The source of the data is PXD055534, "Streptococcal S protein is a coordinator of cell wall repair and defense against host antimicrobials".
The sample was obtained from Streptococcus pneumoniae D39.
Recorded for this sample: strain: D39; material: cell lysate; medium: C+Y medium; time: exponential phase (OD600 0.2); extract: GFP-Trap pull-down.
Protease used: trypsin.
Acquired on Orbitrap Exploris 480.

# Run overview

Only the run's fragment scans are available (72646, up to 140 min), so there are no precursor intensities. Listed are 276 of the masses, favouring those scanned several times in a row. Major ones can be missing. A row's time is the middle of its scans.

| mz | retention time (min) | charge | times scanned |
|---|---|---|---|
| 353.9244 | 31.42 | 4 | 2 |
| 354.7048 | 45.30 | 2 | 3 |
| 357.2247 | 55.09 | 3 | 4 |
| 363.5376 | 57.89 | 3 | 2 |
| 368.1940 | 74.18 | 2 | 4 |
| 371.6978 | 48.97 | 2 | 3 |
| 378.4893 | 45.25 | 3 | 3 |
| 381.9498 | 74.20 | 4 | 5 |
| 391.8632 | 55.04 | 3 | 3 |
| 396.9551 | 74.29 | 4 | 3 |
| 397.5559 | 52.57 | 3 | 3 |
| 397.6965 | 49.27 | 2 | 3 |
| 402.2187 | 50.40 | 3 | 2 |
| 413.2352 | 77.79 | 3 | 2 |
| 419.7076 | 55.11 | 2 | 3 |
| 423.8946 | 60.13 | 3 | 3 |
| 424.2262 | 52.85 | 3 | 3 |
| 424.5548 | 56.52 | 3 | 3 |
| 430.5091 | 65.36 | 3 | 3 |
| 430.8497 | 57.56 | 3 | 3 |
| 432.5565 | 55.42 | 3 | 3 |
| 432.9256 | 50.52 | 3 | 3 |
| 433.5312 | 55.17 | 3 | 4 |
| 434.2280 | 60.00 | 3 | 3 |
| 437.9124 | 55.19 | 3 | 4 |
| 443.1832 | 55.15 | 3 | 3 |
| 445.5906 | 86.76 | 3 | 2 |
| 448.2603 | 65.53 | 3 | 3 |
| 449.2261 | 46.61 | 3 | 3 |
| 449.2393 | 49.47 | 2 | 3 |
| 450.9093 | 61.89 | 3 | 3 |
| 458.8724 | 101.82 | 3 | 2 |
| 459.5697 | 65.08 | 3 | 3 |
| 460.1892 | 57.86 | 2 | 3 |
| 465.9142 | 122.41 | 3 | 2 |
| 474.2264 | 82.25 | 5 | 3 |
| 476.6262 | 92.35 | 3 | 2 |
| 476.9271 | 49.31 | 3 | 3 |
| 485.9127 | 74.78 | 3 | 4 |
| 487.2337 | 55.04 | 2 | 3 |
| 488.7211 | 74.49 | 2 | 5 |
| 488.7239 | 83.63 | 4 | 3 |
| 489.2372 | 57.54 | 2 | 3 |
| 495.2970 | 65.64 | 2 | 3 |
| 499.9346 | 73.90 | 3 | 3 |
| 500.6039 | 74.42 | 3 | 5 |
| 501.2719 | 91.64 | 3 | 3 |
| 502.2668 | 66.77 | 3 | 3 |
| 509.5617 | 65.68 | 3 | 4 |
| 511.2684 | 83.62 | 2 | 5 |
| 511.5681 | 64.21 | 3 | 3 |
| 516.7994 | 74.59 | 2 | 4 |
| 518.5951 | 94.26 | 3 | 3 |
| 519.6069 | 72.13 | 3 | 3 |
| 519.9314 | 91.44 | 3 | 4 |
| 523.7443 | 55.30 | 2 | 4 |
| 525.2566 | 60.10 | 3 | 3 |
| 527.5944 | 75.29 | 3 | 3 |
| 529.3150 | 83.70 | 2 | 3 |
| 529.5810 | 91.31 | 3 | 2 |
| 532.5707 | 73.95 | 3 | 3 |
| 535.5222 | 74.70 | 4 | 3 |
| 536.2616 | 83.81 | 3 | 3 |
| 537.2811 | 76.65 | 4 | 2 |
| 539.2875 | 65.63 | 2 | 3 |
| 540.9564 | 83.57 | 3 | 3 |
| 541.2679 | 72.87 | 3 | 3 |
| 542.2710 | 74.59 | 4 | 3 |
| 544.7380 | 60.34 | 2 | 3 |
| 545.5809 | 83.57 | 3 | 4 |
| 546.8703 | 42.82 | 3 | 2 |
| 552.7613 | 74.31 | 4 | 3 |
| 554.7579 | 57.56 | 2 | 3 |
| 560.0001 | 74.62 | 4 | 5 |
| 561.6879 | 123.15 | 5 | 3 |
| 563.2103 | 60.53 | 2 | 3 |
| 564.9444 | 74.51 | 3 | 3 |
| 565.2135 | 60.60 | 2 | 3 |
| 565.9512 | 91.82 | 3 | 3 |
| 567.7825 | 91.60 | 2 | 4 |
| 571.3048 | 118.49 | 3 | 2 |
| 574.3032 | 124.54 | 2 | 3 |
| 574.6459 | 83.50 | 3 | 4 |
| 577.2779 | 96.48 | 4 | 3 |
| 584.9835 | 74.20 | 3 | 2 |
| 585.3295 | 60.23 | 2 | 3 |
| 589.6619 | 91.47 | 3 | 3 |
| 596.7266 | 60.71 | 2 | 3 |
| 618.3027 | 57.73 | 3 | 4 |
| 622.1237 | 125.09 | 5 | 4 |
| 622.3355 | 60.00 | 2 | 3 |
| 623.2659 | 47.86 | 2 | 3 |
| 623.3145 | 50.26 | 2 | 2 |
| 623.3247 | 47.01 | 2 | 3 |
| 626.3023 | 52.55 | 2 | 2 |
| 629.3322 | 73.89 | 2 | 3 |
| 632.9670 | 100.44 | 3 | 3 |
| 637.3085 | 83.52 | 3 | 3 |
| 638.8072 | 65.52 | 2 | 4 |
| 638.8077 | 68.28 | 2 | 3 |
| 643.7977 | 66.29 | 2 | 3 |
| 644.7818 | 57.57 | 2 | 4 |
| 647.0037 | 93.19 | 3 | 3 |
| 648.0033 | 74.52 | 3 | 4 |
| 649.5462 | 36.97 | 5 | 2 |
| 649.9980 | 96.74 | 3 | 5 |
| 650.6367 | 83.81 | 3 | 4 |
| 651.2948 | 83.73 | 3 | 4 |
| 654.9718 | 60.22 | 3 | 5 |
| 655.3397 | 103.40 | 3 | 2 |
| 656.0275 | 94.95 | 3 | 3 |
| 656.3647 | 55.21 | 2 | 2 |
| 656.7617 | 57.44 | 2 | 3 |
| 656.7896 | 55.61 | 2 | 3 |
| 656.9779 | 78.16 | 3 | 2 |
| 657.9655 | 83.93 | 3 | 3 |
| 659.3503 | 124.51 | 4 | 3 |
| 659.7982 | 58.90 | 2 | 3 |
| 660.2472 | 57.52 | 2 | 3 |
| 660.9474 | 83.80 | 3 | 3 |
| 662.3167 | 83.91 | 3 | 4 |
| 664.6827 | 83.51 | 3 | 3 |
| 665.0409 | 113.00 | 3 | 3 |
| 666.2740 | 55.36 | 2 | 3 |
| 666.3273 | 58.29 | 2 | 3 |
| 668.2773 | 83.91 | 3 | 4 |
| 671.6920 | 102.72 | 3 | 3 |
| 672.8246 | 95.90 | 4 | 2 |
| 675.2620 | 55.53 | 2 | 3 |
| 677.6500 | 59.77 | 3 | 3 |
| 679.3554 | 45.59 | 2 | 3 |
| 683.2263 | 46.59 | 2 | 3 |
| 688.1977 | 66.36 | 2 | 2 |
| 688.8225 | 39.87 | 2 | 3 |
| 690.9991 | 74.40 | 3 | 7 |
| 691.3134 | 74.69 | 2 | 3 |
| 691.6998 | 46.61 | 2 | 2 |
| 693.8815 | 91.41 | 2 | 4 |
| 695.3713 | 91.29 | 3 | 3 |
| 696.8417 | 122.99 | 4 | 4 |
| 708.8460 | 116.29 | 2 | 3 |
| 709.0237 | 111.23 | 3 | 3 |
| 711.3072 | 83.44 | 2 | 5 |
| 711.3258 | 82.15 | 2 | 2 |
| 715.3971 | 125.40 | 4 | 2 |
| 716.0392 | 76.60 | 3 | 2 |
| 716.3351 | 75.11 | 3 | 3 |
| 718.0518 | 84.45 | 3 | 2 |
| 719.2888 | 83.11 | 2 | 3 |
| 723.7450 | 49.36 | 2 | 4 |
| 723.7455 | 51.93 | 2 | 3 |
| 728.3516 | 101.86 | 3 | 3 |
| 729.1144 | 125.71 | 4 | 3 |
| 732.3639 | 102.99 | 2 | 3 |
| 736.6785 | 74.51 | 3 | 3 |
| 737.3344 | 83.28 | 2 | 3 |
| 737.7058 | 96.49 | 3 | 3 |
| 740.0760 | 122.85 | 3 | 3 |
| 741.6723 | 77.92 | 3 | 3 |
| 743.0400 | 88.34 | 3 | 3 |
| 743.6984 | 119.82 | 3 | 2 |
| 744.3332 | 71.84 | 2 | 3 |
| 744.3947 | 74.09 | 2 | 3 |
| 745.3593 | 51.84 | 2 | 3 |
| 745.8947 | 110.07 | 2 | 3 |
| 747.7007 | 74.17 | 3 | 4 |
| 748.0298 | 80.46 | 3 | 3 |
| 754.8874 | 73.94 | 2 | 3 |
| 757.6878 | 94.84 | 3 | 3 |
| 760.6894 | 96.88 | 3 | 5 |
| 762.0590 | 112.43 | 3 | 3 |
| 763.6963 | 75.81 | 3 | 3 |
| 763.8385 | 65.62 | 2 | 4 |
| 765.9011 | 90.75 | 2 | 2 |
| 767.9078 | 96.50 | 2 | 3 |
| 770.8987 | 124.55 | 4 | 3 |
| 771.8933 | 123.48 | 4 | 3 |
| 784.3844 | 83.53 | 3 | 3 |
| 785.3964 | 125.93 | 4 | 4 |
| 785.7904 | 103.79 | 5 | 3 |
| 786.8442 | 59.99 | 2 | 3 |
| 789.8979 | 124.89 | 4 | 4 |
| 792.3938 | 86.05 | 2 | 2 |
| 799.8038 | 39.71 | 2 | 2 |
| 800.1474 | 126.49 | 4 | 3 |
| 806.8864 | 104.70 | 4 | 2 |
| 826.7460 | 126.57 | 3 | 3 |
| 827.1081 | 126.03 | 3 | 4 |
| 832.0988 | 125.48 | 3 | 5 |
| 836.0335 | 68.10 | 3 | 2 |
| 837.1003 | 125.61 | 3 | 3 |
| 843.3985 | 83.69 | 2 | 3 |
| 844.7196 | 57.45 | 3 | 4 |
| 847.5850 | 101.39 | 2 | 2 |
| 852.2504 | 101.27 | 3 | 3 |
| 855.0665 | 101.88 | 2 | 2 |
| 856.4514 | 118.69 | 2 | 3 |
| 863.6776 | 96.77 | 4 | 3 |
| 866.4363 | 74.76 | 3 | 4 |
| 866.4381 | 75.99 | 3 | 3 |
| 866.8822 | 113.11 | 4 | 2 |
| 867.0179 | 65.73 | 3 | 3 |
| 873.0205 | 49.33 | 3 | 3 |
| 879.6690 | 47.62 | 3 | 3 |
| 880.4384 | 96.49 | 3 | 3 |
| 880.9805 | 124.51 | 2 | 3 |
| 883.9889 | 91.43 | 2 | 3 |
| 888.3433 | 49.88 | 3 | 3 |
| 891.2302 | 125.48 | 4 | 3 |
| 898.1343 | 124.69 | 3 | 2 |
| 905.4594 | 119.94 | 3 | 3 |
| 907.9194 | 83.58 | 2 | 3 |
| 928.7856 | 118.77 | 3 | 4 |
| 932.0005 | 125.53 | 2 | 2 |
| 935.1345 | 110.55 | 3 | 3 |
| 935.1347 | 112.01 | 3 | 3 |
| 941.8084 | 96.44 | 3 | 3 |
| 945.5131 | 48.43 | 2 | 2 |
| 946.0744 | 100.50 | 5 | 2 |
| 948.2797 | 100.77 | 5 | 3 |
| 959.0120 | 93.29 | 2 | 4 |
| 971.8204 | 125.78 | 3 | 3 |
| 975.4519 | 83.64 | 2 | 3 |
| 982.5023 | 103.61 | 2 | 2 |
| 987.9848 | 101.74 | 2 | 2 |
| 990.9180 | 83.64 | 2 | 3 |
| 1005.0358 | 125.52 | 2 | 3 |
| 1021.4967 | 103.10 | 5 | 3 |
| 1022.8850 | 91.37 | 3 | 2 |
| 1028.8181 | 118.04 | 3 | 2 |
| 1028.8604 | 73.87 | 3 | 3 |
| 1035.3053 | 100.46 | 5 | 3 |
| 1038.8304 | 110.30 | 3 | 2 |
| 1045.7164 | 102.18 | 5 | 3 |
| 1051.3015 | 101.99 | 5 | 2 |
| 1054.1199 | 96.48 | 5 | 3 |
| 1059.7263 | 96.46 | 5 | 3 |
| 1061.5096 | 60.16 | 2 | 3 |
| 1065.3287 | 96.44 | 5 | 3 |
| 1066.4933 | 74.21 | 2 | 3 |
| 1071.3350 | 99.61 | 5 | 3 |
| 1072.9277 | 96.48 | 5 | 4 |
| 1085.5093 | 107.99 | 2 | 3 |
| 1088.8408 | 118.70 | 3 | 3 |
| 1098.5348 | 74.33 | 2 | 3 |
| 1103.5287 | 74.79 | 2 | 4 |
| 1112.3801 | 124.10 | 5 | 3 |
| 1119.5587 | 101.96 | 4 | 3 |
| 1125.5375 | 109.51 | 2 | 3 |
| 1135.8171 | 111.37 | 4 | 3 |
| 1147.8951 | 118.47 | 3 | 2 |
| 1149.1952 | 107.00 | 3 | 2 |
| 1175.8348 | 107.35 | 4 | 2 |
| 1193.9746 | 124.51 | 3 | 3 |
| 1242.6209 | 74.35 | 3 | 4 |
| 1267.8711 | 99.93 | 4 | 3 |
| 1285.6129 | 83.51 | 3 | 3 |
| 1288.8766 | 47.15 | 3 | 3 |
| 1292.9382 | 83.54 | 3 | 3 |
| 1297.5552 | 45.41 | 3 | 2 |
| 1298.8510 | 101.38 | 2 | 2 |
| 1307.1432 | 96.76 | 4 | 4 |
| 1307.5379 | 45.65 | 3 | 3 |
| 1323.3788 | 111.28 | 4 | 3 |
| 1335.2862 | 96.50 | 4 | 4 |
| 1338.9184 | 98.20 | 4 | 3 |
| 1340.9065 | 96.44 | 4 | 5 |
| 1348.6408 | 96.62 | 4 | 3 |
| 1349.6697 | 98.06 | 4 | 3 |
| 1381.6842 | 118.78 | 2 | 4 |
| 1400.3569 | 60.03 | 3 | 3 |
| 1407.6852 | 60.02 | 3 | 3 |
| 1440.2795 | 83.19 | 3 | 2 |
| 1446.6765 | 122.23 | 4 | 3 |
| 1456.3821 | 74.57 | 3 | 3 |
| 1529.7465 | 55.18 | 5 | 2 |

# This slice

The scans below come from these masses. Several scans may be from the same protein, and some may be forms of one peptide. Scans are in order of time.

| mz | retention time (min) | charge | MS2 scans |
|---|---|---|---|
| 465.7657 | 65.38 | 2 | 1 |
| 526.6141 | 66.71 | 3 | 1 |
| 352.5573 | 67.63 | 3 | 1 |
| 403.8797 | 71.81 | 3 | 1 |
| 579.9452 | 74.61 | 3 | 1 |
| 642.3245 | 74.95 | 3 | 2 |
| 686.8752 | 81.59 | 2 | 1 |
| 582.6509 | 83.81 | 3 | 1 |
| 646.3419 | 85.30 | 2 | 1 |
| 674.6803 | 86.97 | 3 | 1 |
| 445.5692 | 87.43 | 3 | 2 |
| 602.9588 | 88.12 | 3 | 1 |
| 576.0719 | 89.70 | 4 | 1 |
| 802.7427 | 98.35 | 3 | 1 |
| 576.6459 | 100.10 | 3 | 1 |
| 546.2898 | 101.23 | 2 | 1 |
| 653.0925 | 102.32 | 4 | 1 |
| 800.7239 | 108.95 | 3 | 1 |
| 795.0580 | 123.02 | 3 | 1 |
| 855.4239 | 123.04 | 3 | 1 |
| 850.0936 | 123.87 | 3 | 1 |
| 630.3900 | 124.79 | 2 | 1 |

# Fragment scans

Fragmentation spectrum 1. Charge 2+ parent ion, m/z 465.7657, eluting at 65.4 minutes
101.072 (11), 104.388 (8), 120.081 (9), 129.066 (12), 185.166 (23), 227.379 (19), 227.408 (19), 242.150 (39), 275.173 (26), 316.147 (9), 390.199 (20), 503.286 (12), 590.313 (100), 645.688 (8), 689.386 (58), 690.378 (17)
Fragment annotation:
275.173,y3 +AGK
390.199,y4 +D
503.286,y5 +I
590.313,y6 +S
689.386,y7 +V
129.066,b2 +GA
242.150,b3 +L
101.072,a2
Peptide matches:
1. GALVSIDAGK (99%)
Protein: Large ribosomal subunit assembly factor BipA (bipA, A0A0H2ZQ39)

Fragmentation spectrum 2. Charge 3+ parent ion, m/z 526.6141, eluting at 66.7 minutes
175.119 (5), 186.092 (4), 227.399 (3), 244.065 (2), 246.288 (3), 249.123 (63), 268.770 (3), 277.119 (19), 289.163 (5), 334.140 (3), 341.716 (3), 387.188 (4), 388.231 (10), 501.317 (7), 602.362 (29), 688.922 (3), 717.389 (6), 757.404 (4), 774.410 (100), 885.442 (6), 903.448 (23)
Fragment annotation: no assignments
Peptide matches: no reliable match
Some peaks fit a peptide that may have been co-isolated: FEGDTLVNR (2+, m/z 525.76): y1 175.119, b2 277.119, y2 289.163, b3 334.140, y3 388.231, y4 501.317, y5 602.362, y6 717.389, y7 774.410, y8 903.448

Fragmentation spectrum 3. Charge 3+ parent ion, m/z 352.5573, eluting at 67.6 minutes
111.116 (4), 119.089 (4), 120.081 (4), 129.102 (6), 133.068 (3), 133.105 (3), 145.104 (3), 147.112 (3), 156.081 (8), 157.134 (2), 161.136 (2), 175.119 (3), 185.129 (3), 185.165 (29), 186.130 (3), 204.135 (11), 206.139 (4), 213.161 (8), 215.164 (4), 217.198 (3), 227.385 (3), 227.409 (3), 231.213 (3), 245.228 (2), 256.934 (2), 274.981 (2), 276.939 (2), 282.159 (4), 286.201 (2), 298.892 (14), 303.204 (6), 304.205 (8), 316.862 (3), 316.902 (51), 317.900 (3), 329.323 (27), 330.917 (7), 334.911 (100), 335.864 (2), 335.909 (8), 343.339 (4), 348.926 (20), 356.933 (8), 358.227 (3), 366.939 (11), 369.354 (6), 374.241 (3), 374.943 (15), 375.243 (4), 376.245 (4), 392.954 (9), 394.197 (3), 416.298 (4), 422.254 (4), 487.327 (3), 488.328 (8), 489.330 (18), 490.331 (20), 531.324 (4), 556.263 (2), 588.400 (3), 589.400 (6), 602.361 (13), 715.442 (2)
Fragment annotation:
175.119,y1 +R
416.298,y3 +IK
531.324,y4 +D
602.361,y5 +A
715.442,y6 +L
358.227,y6(2+)
422.254,y8(2+) +GA
213.161,b2 +LV
185.165,a2
Peptide matches:
1. LVGALADIKR (85%)
Protein: Lysine decarboxylase (cad, A0A0H2ZRA0)

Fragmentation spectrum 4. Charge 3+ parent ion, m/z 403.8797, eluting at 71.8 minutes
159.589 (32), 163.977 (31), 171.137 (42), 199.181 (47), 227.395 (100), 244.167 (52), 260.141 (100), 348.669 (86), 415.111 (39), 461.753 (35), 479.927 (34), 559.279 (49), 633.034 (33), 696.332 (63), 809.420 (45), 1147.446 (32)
Fragment annotation:
244.167,y2 +PK
559.279,y5 +EDA
696.332,y6 +H
348.669,y6(2+)
809.420,y7 +L
461.753,y8(2+) +L
260.141,a2
Peptide matches:
1. TWLLHEDAPK (99%)
Protein: Oligopeptide transport ATP-binding protein AmiE (amiE, P0A2U8)

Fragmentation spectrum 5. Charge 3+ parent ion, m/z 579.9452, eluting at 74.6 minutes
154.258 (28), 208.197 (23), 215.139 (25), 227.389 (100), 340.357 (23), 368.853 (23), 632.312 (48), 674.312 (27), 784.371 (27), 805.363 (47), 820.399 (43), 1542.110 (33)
Fragment annotation:
632.312,y6
820.399,y8 +ST
674.312,b6
805.363,b7 +M
Peptide matches:
1. KGEMLDMISTGNGQTR (90%)
Protein: Large ribosomal subunit assembly factor BipA (bipA, A0A0H2ZQ39)

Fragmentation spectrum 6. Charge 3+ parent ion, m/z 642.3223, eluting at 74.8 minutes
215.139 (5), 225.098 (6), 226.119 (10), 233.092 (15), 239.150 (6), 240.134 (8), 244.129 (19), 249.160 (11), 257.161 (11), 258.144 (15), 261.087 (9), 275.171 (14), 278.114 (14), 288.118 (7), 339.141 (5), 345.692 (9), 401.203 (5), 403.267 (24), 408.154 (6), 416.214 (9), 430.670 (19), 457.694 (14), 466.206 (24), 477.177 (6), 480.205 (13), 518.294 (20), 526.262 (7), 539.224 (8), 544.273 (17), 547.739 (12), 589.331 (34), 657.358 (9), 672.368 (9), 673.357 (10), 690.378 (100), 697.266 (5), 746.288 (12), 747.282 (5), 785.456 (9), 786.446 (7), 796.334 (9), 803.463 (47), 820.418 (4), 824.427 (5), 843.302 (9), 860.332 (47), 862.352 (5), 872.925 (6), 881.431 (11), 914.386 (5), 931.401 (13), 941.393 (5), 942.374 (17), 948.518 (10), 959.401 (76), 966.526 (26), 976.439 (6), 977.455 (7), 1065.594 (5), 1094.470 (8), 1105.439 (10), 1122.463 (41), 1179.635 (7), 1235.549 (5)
Fragment annotation:
673.357,y5
786.446,y6 +I
881.431,y14(2+)
872.925,y14-17(2+)
1122.463,b9-17
1235.549,b10-17
249.160,a2
Peptide matches:
1. YINDFEDKNIEFHLK (30%)
2. YNIDFEDKNIEFHLK (10%)
Protein: Lanthionine synthetase (GM539_07470, A0A6G2D3U0), if the peptide is right

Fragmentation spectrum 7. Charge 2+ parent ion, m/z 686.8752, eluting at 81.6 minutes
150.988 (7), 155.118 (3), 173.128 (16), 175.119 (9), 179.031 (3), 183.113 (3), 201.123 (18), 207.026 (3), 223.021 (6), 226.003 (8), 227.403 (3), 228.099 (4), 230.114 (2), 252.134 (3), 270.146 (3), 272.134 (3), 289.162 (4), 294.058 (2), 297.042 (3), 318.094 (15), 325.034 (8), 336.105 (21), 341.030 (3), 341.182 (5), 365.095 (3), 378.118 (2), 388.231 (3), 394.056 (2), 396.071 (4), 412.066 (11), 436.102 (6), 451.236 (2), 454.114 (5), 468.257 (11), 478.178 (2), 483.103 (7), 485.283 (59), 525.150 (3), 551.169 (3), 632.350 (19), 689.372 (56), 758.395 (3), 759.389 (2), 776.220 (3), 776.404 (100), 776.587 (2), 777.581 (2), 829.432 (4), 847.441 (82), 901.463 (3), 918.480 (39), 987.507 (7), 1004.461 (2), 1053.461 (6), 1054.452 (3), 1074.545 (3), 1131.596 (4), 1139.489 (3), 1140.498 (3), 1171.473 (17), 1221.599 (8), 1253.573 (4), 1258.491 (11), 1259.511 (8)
Fragment annotation:
175.119,y1 +R
1131.596,y10
Peptide matches:
1. LQAELQTDVSLR (50%)
Protein: Large ribosomal subunit assembly factor BipA (bipA, A0A0H2ZQ39), if the peptide is right

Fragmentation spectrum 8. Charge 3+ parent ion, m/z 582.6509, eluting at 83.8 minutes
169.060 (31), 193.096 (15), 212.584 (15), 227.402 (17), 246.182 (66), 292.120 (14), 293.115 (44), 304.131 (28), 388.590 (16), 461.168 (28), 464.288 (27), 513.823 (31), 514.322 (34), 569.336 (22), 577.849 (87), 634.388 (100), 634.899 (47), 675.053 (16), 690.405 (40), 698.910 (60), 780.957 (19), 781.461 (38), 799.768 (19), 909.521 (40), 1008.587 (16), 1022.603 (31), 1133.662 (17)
Fragment annotation:
246.182,y2 +VK
464.288,y8(2+)
513.823,y9(2+) +V
577.849,y10(2+) +Q
634.388,y11(2+) +L
698.910,y12(2+) +E
569.336,y10-17(2+)
690.405,y12-17(2+)
169.060,b2-18
461.168,b4-18
293.115,internal YE
514.322,y9(2+) isotope
Peptide matches:
1. EGYELQVSRPEVIVK (90%)
Protein: Large ribosomal subunit assembly factor BipA (bipA, A0A0H2ZQ39)

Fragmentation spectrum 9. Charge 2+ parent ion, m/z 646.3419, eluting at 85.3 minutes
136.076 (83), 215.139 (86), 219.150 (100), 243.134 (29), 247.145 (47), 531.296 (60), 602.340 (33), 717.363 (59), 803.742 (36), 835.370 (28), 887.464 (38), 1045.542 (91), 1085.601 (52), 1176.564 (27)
Fragment annotation:
531.296,y5
602.340,y6 +A
717.363,y7 +D
887.464,y9 +GI
1045.542,y11 +AS
247.145,b2 +FV
219.150,a2
Peptide matches:
1. FVASGIDAPVGMK (90%)
Protein: Phospho-2-dehydro-3-deoxyheptonate aldolase (SPD_1510, A0A0H2ZNQ6)

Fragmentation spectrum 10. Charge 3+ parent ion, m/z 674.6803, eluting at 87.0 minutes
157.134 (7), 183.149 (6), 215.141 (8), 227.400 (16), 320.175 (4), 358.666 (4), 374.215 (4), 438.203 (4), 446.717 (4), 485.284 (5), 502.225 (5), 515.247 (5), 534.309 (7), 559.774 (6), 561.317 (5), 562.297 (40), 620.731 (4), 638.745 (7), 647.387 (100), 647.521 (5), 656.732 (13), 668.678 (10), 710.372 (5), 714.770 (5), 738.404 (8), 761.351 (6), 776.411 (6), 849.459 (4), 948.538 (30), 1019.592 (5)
Fragment annotation:
738.404,y6
948.538,y8 +PI
1019.592,y9 +A
761.351,b6
438.203,b7(2+) +N
502.225,b8(2+) +Q
215.141,y4-17(2+)
668.678,prec-18(3+)
Peptide matches:
1. M[Oxidation]KELDQNQAPIYESLVK (90%)
Protein: Lysine decarboxylase (cad, A0A0H2ZRA0)

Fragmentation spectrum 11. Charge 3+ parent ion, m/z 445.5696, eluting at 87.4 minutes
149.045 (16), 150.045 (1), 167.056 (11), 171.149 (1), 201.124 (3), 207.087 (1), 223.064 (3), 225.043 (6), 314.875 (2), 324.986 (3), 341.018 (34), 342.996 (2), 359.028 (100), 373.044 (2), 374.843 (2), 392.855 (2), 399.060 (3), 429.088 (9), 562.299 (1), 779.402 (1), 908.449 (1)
Fragment annotation:
779.402,y6
908.449,y7 +E
201.124,a2
Peptide matches:
1. DIVVEFDVRDK (60%)
Protein: Oligopeptide transport ATP-binding protein AmiE (amiE, P0A2U8), if the peptide is right

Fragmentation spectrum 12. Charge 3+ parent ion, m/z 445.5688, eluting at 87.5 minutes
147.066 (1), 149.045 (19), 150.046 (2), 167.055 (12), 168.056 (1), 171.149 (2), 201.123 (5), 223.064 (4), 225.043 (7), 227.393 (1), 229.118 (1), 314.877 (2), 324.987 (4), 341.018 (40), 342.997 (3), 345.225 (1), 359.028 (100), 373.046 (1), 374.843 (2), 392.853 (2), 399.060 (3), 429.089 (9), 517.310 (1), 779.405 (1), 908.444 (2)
Fragment annotation:
517.310,y4
779.405,y6 +FD
908.444,y7 +E
229.118,b2 +DI
201.123,a2
Peptide matches:
1. DIVVEFDVRDK (90%)
Protein: Oligopeptide transport ATP-binding protein AmiE (amiE, P0A2U8)

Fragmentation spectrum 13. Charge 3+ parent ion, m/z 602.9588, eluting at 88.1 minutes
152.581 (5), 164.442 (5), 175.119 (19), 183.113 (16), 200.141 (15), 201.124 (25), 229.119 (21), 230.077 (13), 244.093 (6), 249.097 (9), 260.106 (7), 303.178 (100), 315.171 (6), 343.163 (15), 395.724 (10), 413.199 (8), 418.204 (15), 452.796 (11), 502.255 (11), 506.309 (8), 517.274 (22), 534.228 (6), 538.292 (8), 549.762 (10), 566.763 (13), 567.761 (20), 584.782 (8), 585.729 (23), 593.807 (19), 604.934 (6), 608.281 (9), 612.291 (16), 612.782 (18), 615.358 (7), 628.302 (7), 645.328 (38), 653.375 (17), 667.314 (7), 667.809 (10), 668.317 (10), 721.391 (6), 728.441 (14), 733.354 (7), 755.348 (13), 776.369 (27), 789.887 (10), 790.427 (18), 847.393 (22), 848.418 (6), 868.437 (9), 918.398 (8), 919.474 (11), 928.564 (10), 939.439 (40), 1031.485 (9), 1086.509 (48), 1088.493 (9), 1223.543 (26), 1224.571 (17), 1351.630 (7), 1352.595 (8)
Fragment annotation:
175.119,y1 +R
303.178,y2 +Q
418.204,y3 +D
517.274,y4 +V
645.328,y5 +Q
776.369,y6 +M
939.439,y7 +Y
1086.509,y8 +F
1223.543,y9 +H
612.291,y9(2+)
1351.630,y10 +Q
789.887,y12(2+) +NI
847.393,y13(2+) +D
229.119,b2 +LD
343.163,b3 +N
868.437,b7
1031.485,b8 +Y
628.302,y5-17
667.314,y10-18(2+)
667.809,y10-17(2+)
201.124,a2
315.171,a3
230.077,internal DN
244.093,internal DQ
260.106,internal MQ
Peptide matches:
1. LDNIQHFYMQVDQR (99%)
Protein: ATP-dependent RNA helicase, DEAD/DEAH box family protein (SPD_1312, A0A0H2ZQB8)

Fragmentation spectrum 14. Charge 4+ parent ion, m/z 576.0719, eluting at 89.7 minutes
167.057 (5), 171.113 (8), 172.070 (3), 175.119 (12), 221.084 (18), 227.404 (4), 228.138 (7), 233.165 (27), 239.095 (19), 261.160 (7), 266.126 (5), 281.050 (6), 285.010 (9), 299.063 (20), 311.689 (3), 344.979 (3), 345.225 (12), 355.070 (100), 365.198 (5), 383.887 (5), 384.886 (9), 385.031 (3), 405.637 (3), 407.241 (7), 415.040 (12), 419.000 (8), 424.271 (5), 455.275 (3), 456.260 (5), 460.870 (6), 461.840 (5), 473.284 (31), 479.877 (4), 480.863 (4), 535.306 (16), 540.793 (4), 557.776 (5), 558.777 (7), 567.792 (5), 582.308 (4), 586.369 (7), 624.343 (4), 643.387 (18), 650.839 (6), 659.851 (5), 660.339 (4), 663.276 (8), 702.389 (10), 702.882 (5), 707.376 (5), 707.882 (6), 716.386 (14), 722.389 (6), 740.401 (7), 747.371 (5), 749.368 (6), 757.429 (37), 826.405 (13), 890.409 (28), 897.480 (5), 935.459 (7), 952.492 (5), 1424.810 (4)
Fragment annotation:
175.119,y1 +R
345.225,y3 +AV
473.284,y4 +Q
586.369,y5 +L
643.387,y6 +G
757.429,y7 +N
171.113,b2 +GL
407.241,b4 +VH
535.306,b5 +Q
747.371,b7 +PD
935.459,b9 +TS
567.792,b11(2+) +KA
659.851,b13(2+) +PS
716.386,b14(2+) +L
455.275,y4-18
456.260,y4-17
740.401,y7-17
650.839,b13-18(2+)
707.376,b14-18(2+)
707.882,b14-17(2+)
Peptide matches:
1. GLVHQPDTSKAPSLINGLQAVR (99%)
Protein: Phospho-2-dehydro-3-deoxyheptonate aldolase (SPD_1510, A0A0H2ZNQ6)

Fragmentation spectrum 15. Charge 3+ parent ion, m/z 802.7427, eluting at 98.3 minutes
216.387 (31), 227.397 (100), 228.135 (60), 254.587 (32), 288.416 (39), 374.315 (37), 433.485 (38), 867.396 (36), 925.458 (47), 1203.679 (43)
Fragment annotation:
1203.679,y11
925.458,y16(2+)
228.135,b2 +VQ
Peptide matches:
1. VQIDTPEEYQGSVIQSLSERK (60%)
Protein: Large ribosomal subunit assembly factor BipA (bipA, A0A0H2ZQ39), if the peptide is right

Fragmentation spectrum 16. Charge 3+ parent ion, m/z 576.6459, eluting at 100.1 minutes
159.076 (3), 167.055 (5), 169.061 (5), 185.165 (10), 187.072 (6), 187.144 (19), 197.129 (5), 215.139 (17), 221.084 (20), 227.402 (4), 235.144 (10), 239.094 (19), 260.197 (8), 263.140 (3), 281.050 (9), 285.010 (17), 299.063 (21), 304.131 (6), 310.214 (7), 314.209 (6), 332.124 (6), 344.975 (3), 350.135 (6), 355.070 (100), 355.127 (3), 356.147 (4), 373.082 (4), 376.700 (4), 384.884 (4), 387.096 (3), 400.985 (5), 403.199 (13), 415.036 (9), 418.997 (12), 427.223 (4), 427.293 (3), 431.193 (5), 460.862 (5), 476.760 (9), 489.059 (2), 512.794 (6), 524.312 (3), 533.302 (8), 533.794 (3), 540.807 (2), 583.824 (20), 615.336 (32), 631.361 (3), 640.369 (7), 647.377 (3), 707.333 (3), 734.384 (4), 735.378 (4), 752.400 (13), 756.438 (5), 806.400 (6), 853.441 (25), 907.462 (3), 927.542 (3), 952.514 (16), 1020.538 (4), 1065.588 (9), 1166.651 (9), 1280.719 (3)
Fragment annotation:
260.197,y2 +IK
615.336,y5 +PEE
752.400,y6 +H
376.700,y6(2+)
853.441,y7 +T
427.223,y7(2+)
952.514,y8 +V
476.760,y8(2+)
1065.588,y9 +L
533.302,y9(2+)
1166.651,y10 +T
583.824,y10(2+)
640.369,y11(2+) +I
187.072,b2 +EG
350.135,b3 +Y
734.384,y6-18
735.378,y6-17
631.361,y11-18(2+)
169.061,b2-18
332.124,b3-18
431.193,b4-18
159.076,a2
314.209,internal VIT
356.147,internal PEE
427.293,internal VITL
Peptide matches:
1. EGYVITLVTHPEEIK (99%)
Protein: ATP-dependent RNA helicase, DEAD/DEAH box family protein (SPD_1312, A0A0H2ZQB8)

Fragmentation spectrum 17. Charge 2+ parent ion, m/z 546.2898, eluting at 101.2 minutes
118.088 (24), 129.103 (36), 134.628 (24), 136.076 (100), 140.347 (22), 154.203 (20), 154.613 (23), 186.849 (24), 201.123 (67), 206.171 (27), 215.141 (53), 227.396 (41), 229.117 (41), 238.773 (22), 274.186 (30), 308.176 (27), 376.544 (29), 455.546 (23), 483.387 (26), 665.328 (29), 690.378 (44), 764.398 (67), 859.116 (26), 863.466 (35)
Against scan 12, this peptide measures about 243.12 Da lighter. The peaks in common include that scan's b2. Moved by the same mass: scan 12's y4 to 274.186 (y2 here), y7 to 665.328 (y5 here).
Fragment annotation:
274.186,y2 +VR
665.328,y5 +EFD
764.398,y6 +V
863.466,y7 +V
229.117,b2 +DI
201.123,a2
Peptide matches:
1. DIVVEFDVR (99%)
Protein: Oligopeptide transport ATP-binding protein AmiE (amiE, P0A2U8)

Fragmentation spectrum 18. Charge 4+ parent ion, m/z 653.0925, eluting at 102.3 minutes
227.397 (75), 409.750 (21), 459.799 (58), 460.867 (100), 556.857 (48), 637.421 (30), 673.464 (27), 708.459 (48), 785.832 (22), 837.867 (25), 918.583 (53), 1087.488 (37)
Fragment annotation:
637.421,y5
708.459,y6 +A
918.583,y8 +PL
459.799,y8(2+)
1087.488,b9-17
837.867,b15-17(2+)
Peptide matches:
1. QTFLYHGQEVETSGNPLAHVILR (60%)
Protein: Phospho-2-dehydro-3-deoxyheptonate aldolase (SPD_1510, A0A0H2ZNQ6), if the peptide is right

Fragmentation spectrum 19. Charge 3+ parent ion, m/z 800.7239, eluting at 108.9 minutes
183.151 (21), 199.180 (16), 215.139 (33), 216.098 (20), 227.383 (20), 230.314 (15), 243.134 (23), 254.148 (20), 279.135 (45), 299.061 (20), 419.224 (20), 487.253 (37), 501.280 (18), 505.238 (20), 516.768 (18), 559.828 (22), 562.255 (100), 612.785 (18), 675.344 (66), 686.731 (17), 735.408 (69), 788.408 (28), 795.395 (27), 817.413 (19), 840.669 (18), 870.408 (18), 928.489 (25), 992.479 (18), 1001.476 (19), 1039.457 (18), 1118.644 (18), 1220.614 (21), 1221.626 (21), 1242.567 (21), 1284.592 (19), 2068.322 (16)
Fragment annotation:
505.238,y4
562.255,y5 +G
675.344,y6 +I
992.479,y9 +GM[Oxidation]I
1284.592,y11 +YE
419.224,b4
928.489,y9-64
254.148,b3-18
Peptide matches:
1. GTIFVNPGTEVYEGM[Oxidation]IIGENSR with an M+1 precursor (90%)
Protein: Large ribosomal subunit assembly factor BipA (bipA, A0A0H2ZQ39)

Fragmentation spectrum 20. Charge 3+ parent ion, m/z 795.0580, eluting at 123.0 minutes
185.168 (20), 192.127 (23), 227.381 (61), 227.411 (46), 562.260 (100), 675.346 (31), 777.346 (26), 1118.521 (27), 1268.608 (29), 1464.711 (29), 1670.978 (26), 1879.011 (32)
Fragment annotation:
562.260,y5
675.346,y6 +I
1268.608,y11
1464.711,b14
Peptide matches:
1. GTIFVNPGTEVYEGMIIGENSR (60%)
Protein: Large ribosomal subunit assembly factor BipA (bipA, A0A0H2ZQ39), if the peptide is right

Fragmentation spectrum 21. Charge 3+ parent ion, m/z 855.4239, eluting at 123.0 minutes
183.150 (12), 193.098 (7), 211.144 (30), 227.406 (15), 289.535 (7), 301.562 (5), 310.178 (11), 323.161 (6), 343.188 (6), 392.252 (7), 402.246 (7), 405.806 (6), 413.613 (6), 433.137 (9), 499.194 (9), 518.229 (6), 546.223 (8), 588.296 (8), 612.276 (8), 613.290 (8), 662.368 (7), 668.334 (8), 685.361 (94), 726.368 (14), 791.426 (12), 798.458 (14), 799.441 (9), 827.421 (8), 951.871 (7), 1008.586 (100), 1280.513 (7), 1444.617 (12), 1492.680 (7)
Fragment annotation:
402.246,y4
685.361,y7 +PGE
343.188,y7(2+)
798.458,y8 +I
1008.586,y10 +PL
1280.513,b11
668.334,y7-17
1492.680,b13-64
193.098,a2
183.150,internal LP-28
211.144,internal LP
Peptide matches:
1. GYGIM[Oxidation]NHTFDQYLPLIPGEIGGR (60%)
Protein: Large ribosomal subunit assembly factor BipA (bipA, A0A0H2ZQ39), if the peptide is right

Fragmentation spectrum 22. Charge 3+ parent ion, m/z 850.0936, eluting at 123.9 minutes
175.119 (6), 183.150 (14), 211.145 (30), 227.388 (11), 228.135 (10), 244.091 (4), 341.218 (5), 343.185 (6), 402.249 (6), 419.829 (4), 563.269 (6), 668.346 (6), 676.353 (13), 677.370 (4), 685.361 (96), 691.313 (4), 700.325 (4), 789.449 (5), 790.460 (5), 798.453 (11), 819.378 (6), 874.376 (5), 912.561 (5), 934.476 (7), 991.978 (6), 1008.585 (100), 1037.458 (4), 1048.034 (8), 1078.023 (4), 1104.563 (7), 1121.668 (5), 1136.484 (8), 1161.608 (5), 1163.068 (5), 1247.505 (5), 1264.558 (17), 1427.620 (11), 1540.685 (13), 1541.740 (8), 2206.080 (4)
Fragment annotation:
175.119,y1 +R
402.249,y4 +IGG
685.361,y7 +PGE
343.185,y7(2+)
798.453,y8 +I
1008.585,y10 +PL
1121.668,y11 +L
874.376,b8
1136.484,b10 +FD
1264.558,b11 +Q
1427.620,b12 +Y
1540.685,b13 +L
819.378,b14(2+) +P
668.346,y7-17
1247.505,b11-17
183.150,internal LP-28
211.145,internal LP
228.135,internal IGG
244.091,internal DQ
Peptide matches:
1. GYGIMNHTFDQYLPLIPGEIGGR (90%)
Protein: Large ribosomal subunit assembly factor BipA (bipA, A0A0H2ZQ39)

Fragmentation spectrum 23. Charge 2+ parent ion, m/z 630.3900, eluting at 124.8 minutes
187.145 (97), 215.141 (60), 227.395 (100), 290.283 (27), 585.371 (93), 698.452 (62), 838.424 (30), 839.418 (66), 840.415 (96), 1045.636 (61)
Fragment annotation:
585.371,y5
698.452,y6 +L
1045.636,y9 +AYL
215.141,b2 +TL
187.145,a2
Peptide matches:
1. TLAYLLPSLLR (90%)
Protein: ATP-dependent RNA helicase, DEAD/DEAH box family protein (SPD_1312, A0A0H2ZQB8)

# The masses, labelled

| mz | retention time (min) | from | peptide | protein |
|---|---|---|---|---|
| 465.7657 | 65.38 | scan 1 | GALVSIDAGK | bipA |
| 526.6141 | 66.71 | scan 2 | unknown | - |
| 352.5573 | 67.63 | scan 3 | LVGALADIKR | cad |
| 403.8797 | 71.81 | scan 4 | TWLLHEDAPK | amiE |
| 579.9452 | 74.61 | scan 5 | KGEMLDMISTGNGQTR | bipA |
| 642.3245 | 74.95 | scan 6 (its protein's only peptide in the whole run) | YINDFEDKNIEFHLK (only a guess) | Lanthionine synthetase (A0A6G2D3U0), if the peptide is right (rests on one peptide) |
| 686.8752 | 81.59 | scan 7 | LQAELQTDVSLR (uncertain) | bipA, if the peptide is right |
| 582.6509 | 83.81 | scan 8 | EGYELQVSRPEVIVK | bipA |
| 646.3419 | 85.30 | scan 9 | FVASGIDAPVGMK | Phospho-2-dehydro-3-deoxyheptonate aldolase (A0A0H2ZNQ6) |
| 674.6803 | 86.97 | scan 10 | M[Oxidation]KELDQNQAPIYESLVK | cad |
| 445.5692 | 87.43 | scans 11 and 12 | DIVVEFDVRDK | amiE |
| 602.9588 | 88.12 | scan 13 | LDNIQHFYMQVDQR | ATP-dependent RNA helicase, DEAD/DEAH box family protein (A0A0H2ZQB8) |
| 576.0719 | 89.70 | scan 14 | GLVHQPDTSKAPSLINGLQAVR | Phospho-2-dehydro-3-deoxyheptonate aldolase (A0A0H2ZNQ6) |
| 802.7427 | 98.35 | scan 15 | VQIDTPEEYQGSVIQSLSERK (uncertain) | bipA, if the peptide is right |
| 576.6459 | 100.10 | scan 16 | EGYVITLVTHPEEIK | ATP-dependent RNA helicase, DEAD/DEAH box family protein (A0A0H2ZQB8) |
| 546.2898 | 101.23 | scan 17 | DIVVEFDVR | amiE |
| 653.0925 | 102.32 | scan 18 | QTFLYHGQEVETSGNPLAHVILR (uncertain) | Phospho-2-dehydro-3-deoxyheptonate aldolase (A0A0H2ZNQ6), if the peptide is right |
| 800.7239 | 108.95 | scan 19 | GTIFVNPGTEVYEGM[Oxidation]IIGENSR with an M+1 precursor | bipA |
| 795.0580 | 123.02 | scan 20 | GTIFVNPGTEVYEGMIIGENSR (uncertain) | bipA, if the peptide is right |
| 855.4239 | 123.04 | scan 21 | GYGIM[Oxidation]NHTFDQYLPLIPGEIGGR (uncertain) | bipA, if the peptide is right |
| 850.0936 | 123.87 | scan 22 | GYGIMNHTFDQYLPLIPGEIGGR | bipA |
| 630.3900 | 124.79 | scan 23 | TLAYLLPSLLR | ATP-dependent RNA helicase, DEAD/DEAH box family protein (A0A0H2ZQB8) |

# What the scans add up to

- Scans 1, 5, 8, 19 and 22: 5 peptides of Large ribosomal subunit assembly factor BipA (bipA, A0A0H2ZQ39). These scans cover residues 381-395, 428-443, 466-488, 491-500 and 513-534 of its 613 residues. Scans 7, 15, 20 and 21 may belong here too.
- Scans 3 and 10: 2 peptides of Lysine decarboxylase (cad, A0A0H2ZRA0). These scans cover residues 1-17 and 376-385 of its 491 residues.
- Scans 4, 12 and 17: 3 peptides of Oligopeptide transport ATP-binding protein AmiE (amiE, P0A2U8). These scans cover residues 13-23 and 321-330 of its 355 residues. Scan 11 may belong here too.
- Scans 9 and 14: 2 peptides of Phospho-2-dehydro-3-deoxyheptonate aldolase (SPD_1510, A0A0H2ZNQ6). These scans cover residues 100-121 and 169-181 of its 343 residues. Scan 18 may belong here too.
- Scans 13, 16 and 23: 3 peptides of ATP-dependent RNA helicase, DEAD/DEAH box family protein (SPD_1312, A0A0H2ZQB8). These scans cover residues 49-59, 201-214 and 325-339 of its 360 residues.